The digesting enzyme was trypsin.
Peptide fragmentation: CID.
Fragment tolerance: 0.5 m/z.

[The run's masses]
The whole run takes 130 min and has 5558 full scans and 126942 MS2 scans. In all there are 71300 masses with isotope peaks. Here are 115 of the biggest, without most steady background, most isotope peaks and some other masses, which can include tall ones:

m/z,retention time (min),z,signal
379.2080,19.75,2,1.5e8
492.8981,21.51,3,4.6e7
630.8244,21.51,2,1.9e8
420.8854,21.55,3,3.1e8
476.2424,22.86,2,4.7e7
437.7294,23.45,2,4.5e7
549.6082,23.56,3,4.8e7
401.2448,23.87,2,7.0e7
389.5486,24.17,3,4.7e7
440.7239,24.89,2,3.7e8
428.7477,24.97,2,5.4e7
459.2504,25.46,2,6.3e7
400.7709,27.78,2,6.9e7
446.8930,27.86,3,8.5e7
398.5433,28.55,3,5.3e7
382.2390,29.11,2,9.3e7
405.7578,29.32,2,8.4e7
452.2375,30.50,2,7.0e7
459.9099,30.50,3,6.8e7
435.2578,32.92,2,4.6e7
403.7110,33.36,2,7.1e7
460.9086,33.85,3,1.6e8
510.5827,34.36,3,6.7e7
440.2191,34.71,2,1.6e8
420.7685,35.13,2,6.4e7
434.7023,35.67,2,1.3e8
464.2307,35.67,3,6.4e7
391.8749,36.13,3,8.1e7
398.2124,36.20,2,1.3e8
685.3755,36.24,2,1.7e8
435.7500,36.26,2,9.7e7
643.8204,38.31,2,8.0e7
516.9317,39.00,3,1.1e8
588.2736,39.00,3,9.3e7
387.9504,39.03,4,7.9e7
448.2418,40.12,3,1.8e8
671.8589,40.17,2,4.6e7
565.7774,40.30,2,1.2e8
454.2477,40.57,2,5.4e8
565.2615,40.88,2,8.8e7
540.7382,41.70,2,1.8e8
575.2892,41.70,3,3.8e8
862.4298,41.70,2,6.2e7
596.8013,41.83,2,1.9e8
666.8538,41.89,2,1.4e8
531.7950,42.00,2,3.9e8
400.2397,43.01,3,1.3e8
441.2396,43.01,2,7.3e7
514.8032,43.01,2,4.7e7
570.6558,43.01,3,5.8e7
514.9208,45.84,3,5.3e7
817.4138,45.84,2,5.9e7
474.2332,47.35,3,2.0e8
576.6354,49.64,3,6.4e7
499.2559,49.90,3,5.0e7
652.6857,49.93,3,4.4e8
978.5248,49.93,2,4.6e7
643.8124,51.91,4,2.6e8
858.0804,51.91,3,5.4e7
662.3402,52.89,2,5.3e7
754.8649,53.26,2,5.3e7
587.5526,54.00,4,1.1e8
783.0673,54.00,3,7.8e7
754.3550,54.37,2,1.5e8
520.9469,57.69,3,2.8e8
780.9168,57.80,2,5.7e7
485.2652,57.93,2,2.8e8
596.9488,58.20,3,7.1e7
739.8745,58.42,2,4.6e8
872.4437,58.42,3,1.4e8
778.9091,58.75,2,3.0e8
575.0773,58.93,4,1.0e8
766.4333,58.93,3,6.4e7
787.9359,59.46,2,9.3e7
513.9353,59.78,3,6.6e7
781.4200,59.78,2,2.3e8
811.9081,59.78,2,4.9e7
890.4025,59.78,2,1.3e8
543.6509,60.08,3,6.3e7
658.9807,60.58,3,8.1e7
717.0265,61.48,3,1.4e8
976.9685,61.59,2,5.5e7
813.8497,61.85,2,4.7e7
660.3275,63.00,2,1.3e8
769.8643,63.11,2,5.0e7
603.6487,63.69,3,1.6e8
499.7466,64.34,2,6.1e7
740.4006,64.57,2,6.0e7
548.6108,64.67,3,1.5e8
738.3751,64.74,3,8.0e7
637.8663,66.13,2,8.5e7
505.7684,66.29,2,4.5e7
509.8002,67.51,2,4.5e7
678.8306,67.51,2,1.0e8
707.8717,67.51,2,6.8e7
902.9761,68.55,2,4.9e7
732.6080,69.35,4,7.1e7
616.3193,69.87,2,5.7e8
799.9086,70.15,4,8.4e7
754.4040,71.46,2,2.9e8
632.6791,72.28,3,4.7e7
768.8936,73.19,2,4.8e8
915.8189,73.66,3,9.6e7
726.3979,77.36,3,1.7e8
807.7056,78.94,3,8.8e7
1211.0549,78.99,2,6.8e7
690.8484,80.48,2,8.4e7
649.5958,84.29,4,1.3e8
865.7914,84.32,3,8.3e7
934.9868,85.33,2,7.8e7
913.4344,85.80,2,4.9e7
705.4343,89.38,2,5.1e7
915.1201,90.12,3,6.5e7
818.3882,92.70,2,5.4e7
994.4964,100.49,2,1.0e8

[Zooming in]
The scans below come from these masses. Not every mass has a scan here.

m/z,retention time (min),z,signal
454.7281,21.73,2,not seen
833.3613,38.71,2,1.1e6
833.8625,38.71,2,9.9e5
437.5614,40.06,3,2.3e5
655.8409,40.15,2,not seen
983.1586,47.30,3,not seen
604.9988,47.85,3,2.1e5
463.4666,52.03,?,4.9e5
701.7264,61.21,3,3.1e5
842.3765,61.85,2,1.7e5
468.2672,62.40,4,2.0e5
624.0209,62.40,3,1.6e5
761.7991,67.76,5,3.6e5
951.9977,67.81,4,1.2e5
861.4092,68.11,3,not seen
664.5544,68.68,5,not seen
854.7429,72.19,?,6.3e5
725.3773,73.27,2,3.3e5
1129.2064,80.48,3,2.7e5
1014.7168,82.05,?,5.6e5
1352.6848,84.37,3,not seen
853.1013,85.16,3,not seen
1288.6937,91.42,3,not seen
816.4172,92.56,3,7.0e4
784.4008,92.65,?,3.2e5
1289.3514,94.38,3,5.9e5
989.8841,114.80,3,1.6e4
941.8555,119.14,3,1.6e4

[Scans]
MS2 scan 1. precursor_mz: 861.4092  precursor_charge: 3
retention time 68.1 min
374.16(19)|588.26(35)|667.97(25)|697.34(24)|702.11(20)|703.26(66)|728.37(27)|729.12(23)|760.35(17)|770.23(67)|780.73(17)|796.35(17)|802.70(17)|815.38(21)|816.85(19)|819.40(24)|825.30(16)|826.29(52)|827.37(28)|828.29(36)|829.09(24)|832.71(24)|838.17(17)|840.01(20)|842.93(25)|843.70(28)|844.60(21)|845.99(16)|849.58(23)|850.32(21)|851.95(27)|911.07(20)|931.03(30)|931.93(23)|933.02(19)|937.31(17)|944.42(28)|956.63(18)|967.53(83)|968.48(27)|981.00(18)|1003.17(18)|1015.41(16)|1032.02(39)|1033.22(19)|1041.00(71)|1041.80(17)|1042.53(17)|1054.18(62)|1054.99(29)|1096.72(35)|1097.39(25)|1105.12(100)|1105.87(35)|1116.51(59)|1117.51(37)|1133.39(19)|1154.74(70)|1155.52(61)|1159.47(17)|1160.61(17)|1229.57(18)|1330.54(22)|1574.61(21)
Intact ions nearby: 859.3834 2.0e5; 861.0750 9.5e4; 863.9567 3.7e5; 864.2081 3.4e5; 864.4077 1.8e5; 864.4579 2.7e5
Peptide: SWVQFNSNSQLMYGLPDSSHVGK with an M+1 precursor [80%]
Fragment matches:
y7: 729.12
y8: 826.29
y11: 1159.47
y18++: 967.53
y19++: 1041.00
y20++: 1105.12
y21++: 1154.74
y21+++: 770.23
b7: 849.58
y8 iso1: 827.37

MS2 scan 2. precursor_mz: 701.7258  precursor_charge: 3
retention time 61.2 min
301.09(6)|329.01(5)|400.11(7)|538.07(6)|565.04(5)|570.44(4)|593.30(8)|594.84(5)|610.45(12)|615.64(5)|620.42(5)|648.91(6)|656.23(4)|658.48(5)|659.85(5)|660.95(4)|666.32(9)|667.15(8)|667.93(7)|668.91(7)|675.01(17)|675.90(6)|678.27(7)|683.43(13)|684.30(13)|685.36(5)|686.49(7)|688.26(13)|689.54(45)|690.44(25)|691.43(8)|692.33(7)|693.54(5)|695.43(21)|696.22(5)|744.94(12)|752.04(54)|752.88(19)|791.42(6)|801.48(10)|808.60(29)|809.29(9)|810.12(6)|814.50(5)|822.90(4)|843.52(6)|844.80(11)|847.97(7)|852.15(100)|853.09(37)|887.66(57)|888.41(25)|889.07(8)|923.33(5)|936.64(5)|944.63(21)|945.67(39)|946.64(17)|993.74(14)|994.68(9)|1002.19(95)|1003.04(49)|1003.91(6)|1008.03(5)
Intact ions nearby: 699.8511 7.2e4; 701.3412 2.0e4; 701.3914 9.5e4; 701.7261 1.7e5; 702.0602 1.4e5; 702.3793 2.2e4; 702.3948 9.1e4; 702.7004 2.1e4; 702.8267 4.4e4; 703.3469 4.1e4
Peptide: VN(+0.98)NASLIGLGYTQTLRPGVK with an M+1 precursor [90%]
Fragment matches:
y11++: 610.45
y14++: 752.04
y15++: 808.60
y17++: 887.66
y18++: 944.63
y19++: 1002.19
b3: 329.01
y16++ or b16++: 852.15

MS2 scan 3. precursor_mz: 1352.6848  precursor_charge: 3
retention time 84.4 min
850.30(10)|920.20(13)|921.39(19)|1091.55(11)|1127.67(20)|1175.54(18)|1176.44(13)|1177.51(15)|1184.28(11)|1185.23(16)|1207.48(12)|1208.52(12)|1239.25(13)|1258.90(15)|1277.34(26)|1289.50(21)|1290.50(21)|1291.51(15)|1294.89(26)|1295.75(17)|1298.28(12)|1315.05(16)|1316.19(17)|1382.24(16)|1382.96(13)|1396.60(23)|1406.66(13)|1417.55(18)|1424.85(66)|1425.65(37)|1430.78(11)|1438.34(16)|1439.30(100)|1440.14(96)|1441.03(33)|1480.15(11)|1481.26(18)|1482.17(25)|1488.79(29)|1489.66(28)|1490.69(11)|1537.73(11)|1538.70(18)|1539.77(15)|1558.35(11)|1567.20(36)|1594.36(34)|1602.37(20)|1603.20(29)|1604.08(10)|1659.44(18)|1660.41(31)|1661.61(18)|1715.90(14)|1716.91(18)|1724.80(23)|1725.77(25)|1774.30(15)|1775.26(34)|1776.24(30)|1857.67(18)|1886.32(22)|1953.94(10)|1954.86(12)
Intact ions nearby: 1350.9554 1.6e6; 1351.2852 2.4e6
Peptide: no reliable match

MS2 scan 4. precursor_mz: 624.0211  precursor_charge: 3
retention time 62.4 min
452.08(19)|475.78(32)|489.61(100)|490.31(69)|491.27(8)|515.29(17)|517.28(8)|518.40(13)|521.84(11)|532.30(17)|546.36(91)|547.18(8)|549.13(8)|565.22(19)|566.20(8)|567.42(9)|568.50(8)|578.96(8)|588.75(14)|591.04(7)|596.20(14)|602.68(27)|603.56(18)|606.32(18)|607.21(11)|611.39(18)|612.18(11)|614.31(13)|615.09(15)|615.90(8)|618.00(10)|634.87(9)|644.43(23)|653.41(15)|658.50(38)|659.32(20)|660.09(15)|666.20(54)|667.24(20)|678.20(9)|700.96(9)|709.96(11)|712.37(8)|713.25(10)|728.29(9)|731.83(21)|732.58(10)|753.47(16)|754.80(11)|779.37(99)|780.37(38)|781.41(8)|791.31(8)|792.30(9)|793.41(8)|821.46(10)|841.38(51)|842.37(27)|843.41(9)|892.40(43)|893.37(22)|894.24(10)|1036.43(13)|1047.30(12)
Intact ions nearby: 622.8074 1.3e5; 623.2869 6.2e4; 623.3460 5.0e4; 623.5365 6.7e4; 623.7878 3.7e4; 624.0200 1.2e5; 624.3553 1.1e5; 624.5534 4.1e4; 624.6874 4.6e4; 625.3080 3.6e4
Peptide: RQLLNCLHIITLYNR [99%]
Fragment matches:
y3: 452.08
y4: 565.22
y5: 666.20
y6: 779.37
y7: 892.40
y8++: 515.29
b6: 728.29
b7: 841.38
b8++: 489.61
b9++: 546.36
b10++: 602.68
b11++: 653.41
b12++: 709.96
b13++: 791.31
y4 iso1: 566.20
y5 iso1: 667.24
y6 iso1: 780.37
b7 iso1: 842.37
y7 iso1: 893.37

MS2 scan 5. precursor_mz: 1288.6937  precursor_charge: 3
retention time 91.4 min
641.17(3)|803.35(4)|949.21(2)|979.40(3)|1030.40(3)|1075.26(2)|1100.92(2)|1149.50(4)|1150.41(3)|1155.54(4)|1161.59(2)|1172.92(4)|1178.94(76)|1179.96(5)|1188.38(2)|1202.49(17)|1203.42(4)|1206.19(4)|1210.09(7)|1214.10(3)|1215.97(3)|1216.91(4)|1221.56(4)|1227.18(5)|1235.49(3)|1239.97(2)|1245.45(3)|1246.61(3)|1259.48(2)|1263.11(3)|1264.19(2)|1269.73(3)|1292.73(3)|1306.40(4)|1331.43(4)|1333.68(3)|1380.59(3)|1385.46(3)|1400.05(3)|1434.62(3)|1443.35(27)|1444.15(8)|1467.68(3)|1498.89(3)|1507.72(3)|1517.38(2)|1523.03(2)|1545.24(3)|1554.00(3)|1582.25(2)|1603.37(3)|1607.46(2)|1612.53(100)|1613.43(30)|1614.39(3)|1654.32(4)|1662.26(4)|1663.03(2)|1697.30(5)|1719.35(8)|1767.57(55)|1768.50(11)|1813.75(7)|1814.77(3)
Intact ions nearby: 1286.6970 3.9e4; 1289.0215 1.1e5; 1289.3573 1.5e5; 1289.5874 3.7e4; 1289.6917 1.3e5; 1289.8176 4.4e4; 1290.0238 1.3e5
Peptide: TSAAPGGVPLQPQDLEFTKLPNGLVIASLENYAPLSR [90%]
Fragment matches:
y10: 1149.50
y12: 1333.68
y26++: 1443.35
y29++: 1612.53
y33++: 1767.57
y33+++: 1178.94
b11: 979.40
b30++: 1523.03
y34+++ or y11-H2O: 1202.49
y10 iso1: 1150.41

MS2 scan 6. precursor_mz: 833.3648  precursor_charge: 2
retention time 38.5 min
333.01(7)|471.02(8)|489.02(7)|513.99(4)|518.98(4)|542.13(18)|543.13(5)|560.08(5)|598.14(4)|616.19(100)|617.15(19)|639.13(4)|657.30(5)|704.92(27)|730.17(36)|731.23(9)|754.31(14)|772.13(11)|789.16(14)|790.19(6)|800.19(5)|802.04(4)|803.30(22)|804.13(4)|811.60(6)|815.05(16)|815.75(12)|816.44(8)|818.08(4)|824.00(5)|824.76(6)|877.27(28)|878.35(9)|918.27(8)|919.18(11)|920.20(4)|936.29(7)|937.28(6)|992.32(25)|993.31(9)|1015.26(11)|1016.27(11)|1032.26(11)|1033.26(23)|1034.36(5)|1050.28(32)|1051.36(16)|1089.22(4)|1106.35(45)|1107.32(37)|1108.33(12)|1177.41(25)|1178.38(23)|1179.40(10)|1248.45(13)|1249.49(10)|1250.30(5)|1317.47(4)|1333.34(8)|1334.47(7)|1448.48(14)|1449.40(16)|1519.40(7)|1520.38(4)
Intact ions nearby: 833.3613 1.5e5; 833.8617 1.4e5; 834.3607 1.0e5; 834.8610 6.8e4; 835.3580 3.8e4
Peptide: GTVC(+57.02)AANDFNPDADAK [99%]
Fragment matches:
y3: 333.01
y6: 616.19
y7: 730.17
y8: 877.27
y9: 992.32
y10: 1106.35
y11: 1177.41
y12: 1248.45
y13++: 704.92
y14++: 754.31
b5: 489.02
b6: 560.08
b8: 789.16
b9: 936.29
b10: 1050.28
b13: 1333.34
b14: 1448.48
b15: 1519.40
y6-H2O: 598.14
b5-H2O: 471.02
b6-H2O: 542.13
b7-NH3: 657.30
b8-NH3: 772.13
b9-H2O: 918.27
b9-NH3: 919.18
b10-H2O: 1032.26
b10-NH3: 1033.26
y6 iso1: 617.15
y7 iso1: 731.23
b8 iso1: 790.19
y8 iso1: 878.35
b9-NH3 iso1: 920.20
y9 iso1: 993.31
b10-NH3 iso1: 1034.36
b10 iso1: 1051.36
y10 iso1: 1107.32
y11 iso1: 1178.38
y12 iso1: 1249.49
b13 iso1: 1334.47
b14 iso1: 1449.40
b15 iso1: 1520.38

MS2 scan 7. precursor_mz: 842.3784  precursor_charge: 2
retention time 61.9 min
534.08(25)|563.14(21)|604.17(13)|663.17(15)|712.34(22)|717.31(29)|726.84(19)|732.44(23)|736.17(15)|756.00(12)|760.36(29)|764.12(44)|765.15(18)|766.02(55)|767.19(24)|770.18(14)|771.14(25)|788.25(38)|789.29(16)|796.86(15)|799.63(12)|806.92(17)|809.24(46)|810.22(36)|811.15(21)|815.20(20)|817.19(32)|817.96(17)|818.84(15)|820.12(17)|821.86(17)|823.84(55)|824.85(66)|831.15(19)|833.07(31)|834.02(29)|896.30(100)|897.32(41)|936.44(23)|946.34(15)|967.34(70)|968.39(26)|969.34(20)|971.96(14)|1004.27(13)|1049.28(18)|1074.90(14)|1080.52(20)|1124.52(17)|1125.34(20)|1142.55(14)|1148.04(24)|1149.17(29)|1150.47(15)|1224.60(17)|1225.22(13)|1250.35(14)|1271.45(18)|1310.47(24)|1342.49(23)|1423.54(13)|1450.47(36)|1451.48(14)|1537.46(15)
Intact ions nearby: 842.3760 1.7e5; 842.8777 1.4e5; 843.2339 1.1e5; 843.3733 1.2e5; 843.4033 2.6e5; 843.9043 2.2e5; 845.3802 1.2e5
Peptide: MEIN(+0.98)DLASN(+0.98)METVSK [95%]
Fragment matches:
y5: 563.14
y7: 809.24
y8: 896.30
y9: 967.34
y10: 1080.52
y12: 1310.47
y13: 1423.54
y13++: 712.34
b5: 604.17
b6: 717.31
b7: 788.25
b11: 1250.35
b13: 1450.47
b14: 1537.46
b7-H2O: 770.18
b7-NH3: 771.14
p-H2O++: 833.07
b7 iso1: 789.29
y8 iso1: 897.32
y9 iso1: 968.39
b13 iso1: 1451.48

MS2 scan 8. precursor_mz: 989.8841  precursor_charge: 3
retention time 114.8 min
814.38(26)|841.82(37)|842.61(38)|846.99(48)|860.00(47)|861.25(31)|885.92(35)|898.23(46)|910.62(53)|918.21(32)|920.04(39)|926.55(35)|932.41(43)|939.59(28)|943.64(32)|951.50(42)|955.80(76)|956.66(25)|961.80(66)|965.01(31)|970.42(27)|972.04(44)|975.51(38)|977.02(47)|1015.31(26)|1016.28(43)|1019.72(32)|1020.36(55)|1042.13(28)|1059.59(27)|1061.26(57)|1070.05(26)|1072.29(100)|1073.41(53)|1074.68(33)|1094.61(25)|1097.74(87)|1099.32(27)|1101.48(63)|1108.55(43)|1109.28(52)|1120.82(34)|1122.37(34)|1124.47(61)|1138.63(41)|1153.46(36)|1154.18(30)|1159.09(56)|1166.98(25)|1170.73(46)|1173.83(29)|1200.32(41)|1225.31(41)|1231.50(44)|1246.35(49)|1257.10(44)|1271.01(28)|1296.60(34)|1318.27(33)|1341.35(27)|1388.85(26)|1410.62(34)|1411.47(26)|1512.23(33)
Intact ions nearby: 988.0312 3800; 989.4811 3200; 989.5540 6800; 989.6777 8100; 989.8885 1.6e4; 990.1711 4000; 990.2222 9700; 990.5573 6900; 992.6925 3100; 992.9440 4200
Peptide: LITVNTPDLVLFVGEALVGNEAVDQLVK with an M+1 precursor [25%]; LITVNTPDLVLFVGEALVGNEAVDQ(+0.98)LVK [10%]; LITVNTPDLVLFVGEALVGN(+0.98)EAVDQLVK [5%]
Fragment matches, taking the likeliest candidate:
y9: 1015.31
y18++: 951.50
y24++: 1271.01

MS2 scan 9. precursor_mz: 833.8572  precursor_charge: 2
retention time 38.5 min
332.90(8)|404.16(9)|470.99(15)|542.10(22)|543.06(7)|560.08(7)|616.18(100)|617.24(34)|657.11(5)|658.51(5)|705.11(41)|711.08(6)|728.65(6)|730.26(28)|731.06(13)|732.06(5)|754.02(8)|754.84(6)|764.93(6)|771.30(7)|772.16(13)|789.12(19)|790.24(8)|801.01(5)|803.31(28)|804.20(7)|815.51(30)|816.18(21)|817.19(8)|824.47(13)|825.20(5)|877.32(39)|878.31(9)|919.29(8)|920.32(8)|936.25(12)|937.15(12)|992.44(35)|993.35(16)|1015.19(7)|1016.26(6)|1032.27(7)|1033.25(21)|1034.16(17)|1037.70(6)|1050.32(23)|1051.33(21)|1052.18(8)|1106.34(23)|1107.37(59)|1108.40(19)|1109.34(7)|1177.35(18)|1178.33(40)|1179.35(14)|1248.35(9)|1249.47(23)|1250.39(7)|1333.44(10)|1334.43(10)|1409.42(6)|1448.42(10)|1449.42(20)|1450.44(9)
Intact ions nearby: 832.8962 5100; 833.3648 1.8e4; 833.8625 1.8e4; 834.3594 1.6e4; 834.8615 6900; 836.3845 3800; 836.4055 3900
Relative to scan 6, this peptide measures about 0.98 Da heavier. Shared peaks include scan 6's b6, y6, y7, y8, y9 and y13++.
Peptide: GTVC(+57.02)AAN(+0.98)DFNPDADAK [90%]; GTVC(+57.02)AANDFN(+0.98)PDADAK [5%]
Positional isomers that this scan does not fully resolve.
Fragment matches, taking the likeliest candidate:
y4: 404.16
y6: 616.18
y7: 730.26
y8: 877.32
y9: 992.44
y10: 1107.37
y11: 1178.33
y12: 1249.47
y13: 1409.42
y13++: 705.11
b6: 560.08
b8: 790.24
b14: 1449.42
b6-H2O: 542.10
b7-H2O: 657.11
b8-H2O: 772.16
b9-H2O: 919.29
b9-NH3: 920.32
b10-H2O: 1033.25
b6-H2O iso1: 543.06
y6 iso1: 617.24
y8 iso1: 878.31
y9 iso1: 993.35
b10-H2O iso1: 1034.16
y10 iso1: 1108.40
y11 iso1: 1179.35
y12 iso1: 1250.39
b14 iso1: 1450.44

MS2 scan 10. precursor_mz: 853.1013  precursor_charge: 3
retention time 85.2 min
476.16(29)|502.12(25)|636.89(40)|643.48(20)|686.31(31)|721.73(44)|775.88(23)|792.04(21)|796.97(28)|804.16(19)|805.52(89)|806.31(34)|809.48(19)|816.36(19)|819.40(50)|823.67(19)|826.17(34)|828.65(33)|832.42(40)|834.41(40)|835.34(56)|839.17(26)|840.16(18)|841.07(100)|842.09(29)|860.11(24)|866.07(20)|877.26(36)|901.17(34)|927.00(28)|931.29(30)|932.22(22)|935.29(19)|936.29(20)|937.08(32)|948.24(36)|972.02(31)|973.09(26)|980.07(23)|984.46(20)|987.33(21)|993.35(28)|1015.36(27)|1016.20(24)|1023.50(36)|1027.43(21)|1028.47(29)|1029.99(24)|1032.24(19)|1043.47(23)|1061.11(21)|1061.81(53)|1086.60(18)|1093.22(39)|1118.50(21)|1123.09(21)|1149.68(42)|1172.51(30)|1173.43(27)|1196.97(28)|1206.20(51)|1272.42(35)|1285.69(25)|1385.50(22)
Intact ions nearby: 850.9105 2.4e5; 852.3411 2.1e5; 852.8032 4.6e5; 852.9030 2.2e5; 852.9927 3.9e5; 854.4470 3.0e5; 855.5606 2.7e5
Peptide: TNVGDEGGFAPNILENNEALELLK [90%]
Fragment matches:
y4: 502.12
y6: 686.31
y9: 1043.47
y10: 1172.51
y11: 1285.69
y11++: 643.48
y14++: 805.52
y15++: 841.07
b9: 877.26
b10: 948.24
b13: 1272.42
b13++: 636.89
b14: 1385.50
b18++: 936.29
b19++: 972.02
b20++: 1028.47
b22++: 1149.68
b23++: 1206.20
b10-NH3: 931.29
b23-H2O++: 1196.97
b21++ or y20++: 1093.22
b10-NH3 iso1: 932.22
y10 iso1: 1173.43

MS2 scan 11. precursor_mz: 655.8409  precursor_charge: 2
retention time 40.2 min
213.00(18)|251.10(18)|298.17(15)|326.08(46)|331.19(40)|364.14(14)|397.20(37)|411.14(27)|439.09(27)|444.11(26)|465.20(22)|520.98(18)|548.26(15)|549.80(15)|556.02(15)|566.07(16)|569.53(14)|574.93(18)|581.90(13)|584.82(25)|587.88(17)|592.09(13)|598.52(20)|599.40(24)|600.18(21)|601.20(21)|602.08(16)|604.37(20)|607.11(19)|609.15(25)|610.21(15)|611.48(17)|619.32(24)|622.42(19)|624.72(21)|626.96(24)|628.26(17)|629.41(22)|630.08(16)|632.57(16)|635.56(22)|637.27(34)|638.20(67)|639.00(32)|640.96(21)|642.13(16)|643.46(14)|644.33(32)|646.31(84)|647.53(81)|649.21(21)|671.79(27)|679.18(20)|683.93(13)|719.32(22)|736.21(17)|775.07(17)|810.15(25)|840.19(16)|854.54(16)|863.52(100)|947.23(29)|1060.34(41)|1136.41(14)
Peptide: LHIGDEATALDR [98%]
Fragment matches:
y6: 646.31
y7: 775.07
y9: 947.23
y10: 1060.34
y11++: 599.40
b2: 251.10
b3: 364.14
b7: 736.21
b11: 1136.41

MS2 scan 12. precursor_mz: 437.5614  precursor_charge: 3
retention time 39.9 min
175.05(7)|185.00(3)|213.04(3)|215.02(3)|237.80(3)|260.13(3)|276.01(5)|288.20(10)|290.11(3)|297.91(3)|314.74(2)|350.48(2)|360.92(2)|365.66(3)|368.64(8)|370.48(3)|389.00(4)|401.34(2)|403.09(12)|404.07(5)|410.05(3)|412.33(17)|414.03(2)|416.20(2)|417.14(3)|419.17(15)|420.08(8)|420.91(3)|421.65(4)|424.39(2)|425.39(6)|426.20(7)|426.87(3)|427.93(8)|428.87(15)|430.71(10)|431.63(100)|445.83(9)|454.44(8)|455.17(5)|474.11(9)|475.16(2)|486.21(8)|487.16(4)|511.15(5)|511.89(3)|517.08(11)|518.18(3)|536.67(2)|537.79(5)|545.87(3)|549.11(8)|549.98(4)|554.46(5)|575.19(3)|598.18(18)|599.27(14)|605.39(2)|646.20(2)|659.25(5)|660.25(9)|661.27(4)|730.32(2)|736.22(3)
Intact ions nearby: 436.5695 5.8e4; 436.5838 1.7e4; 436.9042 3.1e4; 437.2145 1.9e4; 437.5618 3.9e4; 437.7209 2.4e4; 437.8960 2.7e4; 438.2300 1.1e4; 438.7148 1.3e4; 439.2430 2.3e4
Peptide: LHIGDEATALDR [99%]
Fragment matches:
y1: 175.05
y2: 290.11
y3: 403.09
y5: 575.19
y5++: 288.20
y6: 646.20
b7: 736.22
b8++: 419.17
b9++: 454.44
y8++ or b9-H2O++: 445.83
y4 or y9++: 474.11
p-H2O+++: 431.63
y3 iso1: 404.07

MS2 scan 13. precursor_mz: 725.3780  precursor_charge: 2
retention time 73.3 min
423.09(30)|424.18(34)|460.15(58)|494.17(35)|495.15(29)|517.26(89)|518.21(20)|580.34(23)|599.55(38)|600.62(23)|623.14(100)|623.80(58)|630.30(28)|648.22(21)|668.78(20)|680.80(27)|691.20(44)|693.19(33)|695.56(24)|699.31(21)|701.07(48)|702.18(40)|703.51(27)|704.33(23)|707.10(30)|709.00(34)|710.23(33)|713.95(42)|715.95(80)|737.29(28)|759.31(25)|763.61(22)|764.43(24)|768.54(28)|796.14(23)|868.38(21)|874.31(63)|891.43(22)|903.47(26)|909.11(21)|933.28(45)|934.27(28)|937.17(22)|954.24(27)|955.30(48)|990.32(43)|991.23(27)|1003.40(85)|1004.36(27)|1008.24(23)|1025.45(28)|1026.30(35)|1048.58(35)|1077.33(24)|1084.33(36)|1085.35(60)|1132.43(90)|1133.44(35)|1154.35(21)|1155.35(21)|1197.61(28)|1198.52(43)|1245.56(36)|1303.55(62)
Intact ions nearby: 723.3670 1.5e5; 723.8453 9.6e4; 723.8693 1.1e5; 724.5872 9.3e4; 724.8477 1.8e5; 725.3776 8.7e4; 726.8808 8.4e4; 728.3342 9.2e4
Peptide: GFIEEDELGSILK [99%]
Fragment matches:
y4: 460.15
y5: 517.26
y6: 630.30
y7: 759.31
y8: 874.31
y9: 1003.40
y10: 1132.43
y11: 1245.56
y11++: 623.14
b6: 691.20
b8: 933.28
b9: 990.32
b10: 1077.33
b12: 1303.55
y5 iso1: 518.21
b8 iso1: 934.27
b9 iso1: 991.23
y9 iso1: 1004.36
y10 iso1: 1133.44

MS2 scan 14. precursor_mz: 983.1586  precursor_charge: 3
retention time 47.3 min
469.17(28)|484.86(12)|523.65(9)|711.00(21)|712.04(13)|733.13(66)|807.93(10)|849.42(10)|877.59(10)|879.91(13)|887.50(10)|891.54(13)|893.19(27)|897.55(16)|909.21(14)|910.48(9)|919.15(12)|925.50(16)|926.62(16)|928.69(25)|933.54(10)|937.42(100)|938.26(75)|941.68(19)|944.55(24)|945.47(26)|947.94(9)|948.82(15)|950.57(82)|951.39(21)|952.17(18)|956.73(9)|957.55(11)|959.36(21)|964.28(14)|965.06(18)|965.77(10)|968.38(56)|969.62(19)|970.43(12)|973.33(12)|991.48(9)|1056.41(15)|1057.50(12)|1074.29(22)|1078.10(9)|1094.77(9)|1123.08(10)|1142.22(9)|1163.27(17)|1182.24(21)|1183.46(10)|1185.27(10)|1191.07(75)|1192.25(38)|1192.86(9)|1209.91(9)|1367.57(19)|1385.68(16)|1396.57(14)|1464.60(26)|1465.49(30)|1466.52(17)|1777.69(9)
Peptide: RKDS(+79.97)PPLVTPPQSPPSSQPPAMTQAPR [50%]
Fragment matches:
y9: 968.38
y9++: 484.86
y13: 1367.57
y14: 1464.60
y14++: 733.13
y18++: 937.42
y23++: 1191.07
b8: 973.33
b12: 1396.57
b17++: 926.62
b21++: 1123.08
b4-H3PO4: 469.17
b9-H2O: 1056.41
b13-H3PO4: 1385.68
b17-H3PO4++: 877.59
b18-H3PO4++: 941.68
b9 or b21-H3PO4++: 1074.29
p-H3PO4+++: 950.57
b9-H2O iso1: 1057.50

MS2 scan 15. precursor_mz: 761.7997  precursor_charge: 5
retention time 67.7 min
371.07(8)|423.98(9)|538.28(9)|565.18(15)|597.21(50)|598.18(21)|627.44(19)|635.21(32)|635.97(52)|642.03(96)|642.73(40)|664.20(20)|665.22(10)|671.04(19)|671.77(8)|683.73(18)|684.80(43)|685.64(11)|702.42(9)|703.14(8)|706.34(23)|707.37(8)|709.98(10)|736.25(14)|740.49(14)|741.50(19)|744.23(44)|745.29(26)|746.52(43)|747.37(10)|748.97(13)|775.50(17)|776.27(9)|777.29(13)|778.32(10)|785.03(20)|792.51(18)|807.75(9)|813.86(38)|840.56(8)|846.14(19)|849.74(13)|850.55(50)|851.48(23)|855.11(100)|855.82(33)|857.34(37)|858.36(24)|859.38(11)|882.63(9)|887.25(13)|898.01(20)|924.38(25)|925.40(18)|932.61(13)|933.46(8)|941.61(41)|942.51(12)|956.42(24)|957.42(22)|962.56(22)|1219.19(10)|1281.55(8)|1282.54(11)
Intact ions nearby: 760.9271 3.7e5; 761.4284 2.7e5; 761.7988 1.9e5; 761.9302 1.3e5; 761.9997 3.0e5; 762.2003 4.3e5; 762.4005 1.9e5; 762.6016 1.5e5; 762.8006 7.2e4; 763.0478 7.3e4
Peptide: LFQPSRPSLNLLDSPESPQDSQVPSVHVEVHLPR [90%]
Fragment matches:
y12++: 684.80
y13++: 748.97
y14++: 792.51
y17++: 962.56
y17+++: 642.03
y20+++: 746.52
y22+++: 813.86
b11++: 627.44
b13++: 741.50
b14++: 785.03
b16++: 898.01
b17++: 941.61
b22++: 1219.19
b17-H2O++: 932.61

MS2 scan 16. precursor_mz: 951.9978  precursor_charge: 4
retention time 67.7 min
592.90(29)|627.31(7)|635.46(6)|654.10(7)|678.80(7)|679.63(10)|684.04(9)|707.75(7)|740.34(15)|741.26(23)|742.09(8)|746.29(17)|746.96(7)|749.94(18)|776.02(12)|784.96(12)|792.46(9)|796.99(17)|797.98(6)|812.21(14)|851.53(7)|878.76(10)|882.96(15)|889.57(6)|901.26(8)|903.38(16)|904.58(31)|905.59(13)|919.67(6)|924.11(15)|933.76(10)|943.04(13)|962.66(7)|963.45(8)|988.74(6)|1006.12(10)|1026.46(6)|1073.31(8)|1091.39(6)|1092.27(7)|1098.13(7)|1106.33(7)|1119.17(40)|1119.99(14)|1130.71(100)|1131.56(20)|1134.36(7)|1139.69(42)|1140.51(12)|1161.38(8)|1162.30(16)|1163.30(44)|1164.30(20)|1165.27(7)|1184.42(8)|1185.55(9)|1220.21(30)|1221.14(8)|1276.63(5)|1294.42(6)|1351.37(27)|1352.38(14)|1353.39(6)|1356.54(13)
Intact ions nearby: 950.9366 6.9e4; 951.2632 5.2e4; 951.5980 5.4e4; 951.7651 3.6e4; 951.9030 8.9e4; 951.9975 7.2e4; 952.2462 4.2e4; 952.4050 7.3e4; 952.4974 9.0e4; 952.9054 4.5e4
Same neutral mass as scan 15, in a different charge state and at about the same time. Shared peaks include scan 15's b11++, b14++, y14++ and y17++.
Peptide: LFQPSRPSLNLLDSPESPQDSQVPSVHVEVHLPR [90%]
Fragment matches:
y11++: 635.46
y14++: 792.46
y17++: 962.66
y18++: 1006.12
y20++: 1119.17
y22++: 1220.21
y23++: 1276.63
y31+++: 1139.69
b11++: 627.31
b12++: 684.04
b14++: 784.96

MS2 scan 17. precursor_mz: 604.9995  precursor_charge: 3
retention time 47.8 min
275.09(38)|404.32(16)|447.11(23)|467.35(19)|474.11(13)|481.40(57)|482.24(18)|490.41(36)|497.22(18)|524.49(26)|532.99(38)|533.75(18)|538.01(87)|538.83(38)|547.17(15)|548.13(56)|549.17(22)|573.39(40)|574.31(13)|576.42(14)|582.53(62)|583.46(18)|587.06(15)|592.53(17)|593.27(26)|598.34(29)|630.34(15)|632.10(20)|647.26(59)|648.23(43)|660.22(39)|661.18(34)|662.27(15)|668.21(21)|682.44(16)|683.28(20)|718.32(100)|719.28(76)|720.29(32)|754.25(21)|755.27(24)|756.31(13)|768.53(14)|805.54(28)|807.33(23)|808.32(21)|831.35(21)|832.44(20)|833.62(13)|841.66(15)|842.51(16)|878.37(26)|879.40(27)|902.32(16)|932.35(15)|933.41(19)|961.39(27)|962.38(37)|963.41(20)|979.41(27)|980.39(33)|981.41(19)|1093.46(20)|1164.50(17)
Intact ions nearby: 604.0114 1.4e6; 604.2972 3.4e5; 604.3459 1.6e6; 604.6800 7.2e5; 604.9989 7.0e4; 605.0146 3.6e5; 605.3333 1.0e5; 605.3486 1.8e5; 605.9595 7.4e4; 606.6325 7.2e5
Peptide: no confident match

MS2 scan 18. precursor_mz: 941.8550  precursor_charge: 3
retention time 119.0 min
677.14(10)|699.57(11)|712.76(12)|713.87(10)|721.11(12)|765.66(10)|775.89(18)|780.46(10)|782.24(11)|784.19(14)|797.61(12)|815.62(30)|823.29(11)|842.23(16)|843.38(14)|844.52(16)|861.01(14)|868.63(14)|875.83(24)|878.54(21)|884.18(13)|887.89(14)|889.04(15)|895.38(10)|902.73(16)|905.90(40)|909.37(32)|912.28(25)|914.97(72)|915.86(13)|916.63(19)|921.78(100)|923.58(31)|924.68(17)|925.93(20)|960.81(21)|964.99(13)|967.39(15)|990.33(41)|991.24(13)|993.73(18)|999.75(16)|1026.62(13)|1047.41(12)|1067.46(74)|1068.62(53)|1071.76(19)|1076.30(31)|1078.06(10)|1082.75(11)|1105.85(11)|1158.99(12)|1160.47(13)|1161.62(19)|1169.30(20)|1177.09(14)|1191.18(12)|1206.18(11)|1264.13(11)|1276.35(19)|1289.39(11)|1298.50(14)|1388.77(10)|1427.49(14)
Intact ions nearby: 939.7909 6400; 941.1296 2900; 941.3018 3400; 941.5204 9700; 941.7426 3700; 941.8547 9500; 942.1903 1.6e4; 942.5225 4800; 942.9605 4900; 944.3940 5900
Peptide: DIPNGATLLVGGFGLC(+57.02)GIPENLIGALLK with an M+1 precursor [55%]
Fragment matches:
y10: 1067.46
y18++: 914.97
b9: 895.38
b23++: 1161.62
b18++ or b9-NH3: 878.54
y10 iso1: 1068.62

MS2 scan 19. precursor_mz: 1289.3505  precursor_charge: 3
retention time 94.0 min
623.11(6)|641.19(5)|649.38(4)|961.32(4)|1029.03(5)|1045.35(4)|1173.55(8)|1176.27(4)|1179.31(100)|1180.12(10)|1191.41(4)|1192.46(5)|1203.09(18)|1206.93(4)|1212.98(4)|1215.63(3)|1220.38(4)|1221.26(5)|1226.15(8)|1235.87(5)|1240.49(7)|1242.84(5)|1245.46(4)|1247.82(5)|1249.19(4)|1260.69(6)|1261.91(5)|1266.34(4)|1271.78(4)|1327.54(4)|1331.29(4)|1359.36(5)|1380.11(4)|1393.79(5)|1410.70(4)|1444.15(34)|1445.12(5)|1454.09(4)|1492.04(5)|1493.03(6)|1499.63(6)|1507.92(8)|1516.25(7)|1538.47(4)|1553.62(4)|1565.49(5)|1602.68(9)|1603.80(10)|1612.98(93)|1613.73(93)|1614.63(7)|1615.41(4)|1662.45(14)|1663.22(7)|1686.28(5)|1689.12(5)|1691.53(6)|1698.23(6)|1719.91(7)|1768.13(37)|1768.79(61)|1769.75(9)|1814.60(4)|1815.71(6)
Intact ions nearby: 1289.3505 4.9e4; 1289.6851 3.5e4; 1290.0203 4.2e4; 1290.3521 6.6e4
Peptide: TSAAPGGVPLQPQDLEFTKLPN(+0.98)GLVIASLENYAPLSR with an M+1 precursor [35%]; TSAAPGGVPLQPQDLEFTKLPN(+0.98)GLVIASLEN(+0.98)YAPLSR [30%]; TSAAPGGVPLQPQ(+0.98)DLEFTKLPN(+0.98)GLVIASLENYAPLSR [10%]
Fragment matches, taking the likeliest candidate:
y15: 1602.68
y24++: 1331.29
y26++: 1444.15
y27++: 1507.92
y29++: 1612.98
y33++: 1768.13
y33+++: 1179.31
y34+++: 1203.09
b8: 641.19
y15 iso1: 1603.80

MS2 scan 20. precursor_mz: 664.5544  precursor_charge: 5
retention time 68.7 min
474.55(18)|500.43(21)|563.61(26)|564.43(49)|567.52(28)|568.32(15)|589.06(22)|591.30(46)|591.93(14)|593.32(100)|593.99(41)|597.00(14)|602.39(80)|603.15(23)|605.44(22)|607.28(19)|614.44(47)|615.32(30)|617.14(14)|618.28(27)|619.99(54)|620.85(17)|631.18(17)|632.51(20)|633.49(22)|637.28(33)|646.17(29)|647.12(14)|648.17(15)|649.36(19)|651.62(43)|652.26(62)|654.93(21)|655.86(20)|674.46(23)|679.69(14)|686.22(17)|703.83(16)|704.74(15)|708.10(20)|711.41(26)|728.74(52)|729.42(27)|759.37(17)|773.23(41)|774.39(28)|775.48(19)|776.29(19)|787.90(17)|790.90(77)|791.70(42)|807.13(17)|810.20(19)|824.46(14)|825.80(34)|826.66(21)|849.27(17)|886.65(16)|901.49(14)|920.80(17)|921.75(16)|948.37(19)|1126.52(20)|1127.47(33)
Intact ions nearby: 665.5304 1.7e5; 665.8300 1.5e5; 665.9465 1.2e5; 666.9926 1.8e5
Peptide: IVVHMAHALKPGEFGLASIC(+57.02)N(+0.98)GGGGASALLIEK [55%]
Fragment matches:
y6: 686.22
y7: 773.23
y9: 901.49
y14++: 674.46
b17++: 886.65
b17+++: 591.30
b25+++: 825.80

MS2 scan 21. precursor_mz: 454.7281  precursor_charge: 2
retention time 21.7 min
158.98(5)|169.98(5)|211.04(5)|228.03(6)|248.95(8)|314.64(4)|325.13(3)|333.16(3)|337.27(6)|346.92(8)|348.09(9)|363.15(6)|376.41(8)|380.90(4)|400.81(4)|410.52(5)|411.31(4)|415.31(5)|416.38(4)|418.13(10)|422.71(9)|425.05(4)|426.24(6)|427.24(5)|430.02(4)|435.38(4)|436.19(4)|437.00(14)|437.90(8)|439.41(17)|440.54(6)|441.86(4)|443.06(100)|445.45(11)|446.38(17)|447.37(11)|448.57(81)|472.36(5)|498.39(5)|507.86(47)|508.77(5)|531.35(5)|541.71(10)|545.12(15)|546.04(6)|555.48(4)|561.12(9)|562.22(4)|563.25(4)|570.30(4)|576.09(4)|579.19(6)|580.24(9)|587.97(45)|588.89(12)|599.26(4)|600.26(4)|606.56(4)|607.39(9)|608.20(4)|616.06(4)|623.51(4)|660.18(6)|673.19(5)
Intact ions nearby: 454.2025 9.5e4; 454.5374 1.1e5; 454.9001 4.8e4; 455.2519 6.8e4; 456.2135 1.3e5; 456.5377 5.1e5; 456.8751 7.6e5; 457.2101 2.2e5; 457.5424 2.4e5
Peptide: no confident match

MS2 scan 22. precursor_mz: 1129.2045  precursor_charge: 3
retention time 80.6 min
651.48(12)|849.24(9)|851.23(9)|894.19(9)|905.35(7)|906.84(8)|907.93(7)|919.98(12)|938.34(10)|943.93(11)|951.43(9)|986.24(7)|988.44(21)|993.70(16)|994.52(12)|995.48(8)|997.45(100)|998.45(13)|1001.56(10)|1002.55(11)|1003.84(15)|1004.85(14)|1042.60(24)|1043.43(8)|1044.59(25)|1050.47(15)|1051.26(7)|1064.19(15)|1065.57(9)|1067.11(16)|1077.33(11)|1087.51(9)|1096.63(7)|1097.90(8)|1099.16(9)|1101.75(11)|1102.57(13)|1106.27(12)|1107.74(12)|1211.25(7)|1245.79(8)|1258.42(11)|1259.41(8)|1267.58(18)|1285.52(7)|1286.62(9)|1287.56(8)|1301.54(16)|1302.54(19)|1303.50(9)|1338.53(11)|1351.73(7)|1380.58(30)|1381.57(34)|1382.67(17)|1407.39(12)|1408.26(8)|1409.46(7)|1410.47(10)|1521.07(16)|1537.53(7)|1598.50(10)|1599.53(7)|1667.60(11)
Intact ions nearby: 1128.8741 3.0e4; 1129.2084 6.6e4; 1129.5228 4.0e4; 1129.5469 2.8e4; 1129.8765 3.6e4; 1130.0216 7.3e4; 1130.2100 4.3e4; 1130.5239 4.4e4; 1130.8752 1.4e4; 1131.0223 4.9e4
Peptide: FILDGWHEMEPENPLFQPSPSM(+15.99)NNLVAQK with an M+1 precursor [15%]; FILDGWHEMEPEN(+0.98)PLFQPSPSM(+15.99)NNLVAQK [10%]; FILDGWHEMEPENPLFQPSPSM(+15.99)NN(+0.98)LVAQK [10%]; FILDGWHEMEPENPLFQPSPSM(+15.99)N(+0.98)NLVAQK [10%]
Fragment matches, taking the likeliest candidate:
y12: 1301.54
y12++: 651.48
y16++: 894.19
y17++: 951.43
y19++: 1064.19
b13: 1598.50
b15++: 905.35
b17++: 1042.60
y9-H2O: 1002.55
b10 or y22++: 1258.42
b13 iso1: 1599.53

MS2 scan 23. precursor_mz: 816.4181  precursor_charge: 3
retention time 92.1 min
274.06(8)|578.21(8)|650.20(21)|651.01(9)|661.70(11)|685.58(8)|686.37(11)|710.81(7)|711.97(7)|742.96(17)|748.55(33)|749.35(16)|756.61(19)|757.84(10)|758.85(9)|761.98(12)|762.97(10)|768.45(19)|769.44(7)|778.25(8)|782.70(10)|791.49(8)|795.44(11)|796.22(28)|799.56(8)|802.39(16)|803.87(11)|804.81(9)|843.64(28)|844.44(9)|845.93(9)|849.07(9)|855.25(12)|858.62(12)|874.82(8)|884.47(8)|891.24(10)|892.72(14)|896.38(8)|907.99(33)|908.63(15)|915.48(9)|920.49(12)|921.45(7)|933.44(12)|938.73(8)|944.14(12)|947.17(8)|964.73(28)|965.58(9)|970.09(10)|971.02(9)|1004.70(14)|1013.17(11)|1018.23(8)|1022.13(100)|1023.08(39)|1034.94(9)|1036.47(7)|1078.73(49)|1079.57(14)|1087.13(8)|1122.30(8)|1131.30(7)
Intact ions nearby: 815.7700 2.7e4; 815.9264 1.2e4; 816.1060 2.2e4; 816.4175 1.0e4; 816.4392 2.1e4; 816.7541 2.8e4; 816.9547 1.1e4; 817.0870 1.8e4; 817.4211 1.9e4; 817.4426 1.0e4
Peptide: GSFIDLECIVAGSHPISIQWFK [99%]
Fragment matches:
y9++: 578.21
y11++: 650.20
y15++: 843.64
y16++: 907.99
y17++: 964.73
y18++: 1022.13
y19++: 1078.73
b18++: 920.49
b3-H2O: 274.06

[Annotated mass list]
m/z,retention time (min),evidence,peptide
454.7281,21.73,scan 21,not assigned
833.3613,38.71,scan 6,GTVC(+57.02)AANDFNPDADAK
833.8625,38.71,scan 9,GTVC(+57.02)AAN(+0.98)DFNPDADAK (site uncertain)
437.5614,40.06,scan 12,LHIGDEATALDR
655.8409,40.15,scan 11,LHIGDEATALDR
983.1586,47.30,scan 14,RKDS(+79.97)PPLVTPPQSPPSSQPPAMTQAPR (uncertain)
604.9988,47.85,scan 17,not assigned
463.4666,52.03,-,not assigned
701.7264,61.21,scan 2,VN(+0.98)NASLIGLGYTQTLRPGVK with an M+1 precursor
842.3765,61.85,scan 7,MEIN(+0.98)DLASN(+0.98)METVSK
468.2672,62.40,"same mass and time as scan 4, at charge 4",RQLLNCLHIITLYNR
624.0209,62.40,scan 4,RQLLNCLHIITLYNR
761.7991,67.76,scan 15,LFQPSRPSLNLLDSPESPQDSQVPSVHVEVHLPR
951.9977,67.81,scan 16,LFQPSRPSLNLLDSPESPQDSQVPSVHVEVHLPR
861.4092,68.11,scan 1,SWVQFNSNSQLMYGLPDSSHVGK with an M+1 precursor (uncertain)
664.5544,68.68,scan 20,IVVHMAHALKPGEFGLASIC(+57.02)N(+0.98)GGGGASALLIEK (uncertain)
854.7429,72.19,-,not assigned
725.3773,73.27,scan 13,GFIEEDELGSILK
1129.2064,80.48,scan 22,FILDGWHEMEPENPLFQPSPSM(+15.99)NNLVAQK with an M+1 precursor (only a guess)
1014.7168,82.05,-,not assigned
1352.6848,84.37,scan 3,not assigned
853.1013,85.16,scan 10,TNVGDEGGFAPNILENNEALELLK
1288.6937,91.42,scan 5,TSAAPGGVPLQPQDLEFTKLPNGLVIASLENYAPLSR
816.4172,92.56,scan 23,GSFIDLECIVAGSHPISIQWFK
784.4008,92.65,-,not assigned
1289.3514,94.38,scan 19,TSAAPGGVPLQPQDLEFTKLPN(+0.98)GLVIASLENYAPLSR with an M+1 precursor (only a guess)
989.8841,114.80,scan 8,LITVNTPDLVLFVGEALVGNEAVDQLVK with an M+1 precursor (only a guess)
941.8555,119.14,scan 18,DIPNGATLLVGGFGLC(+57.02)GIPENLIGALLK with an M+1 precursor (uncertain)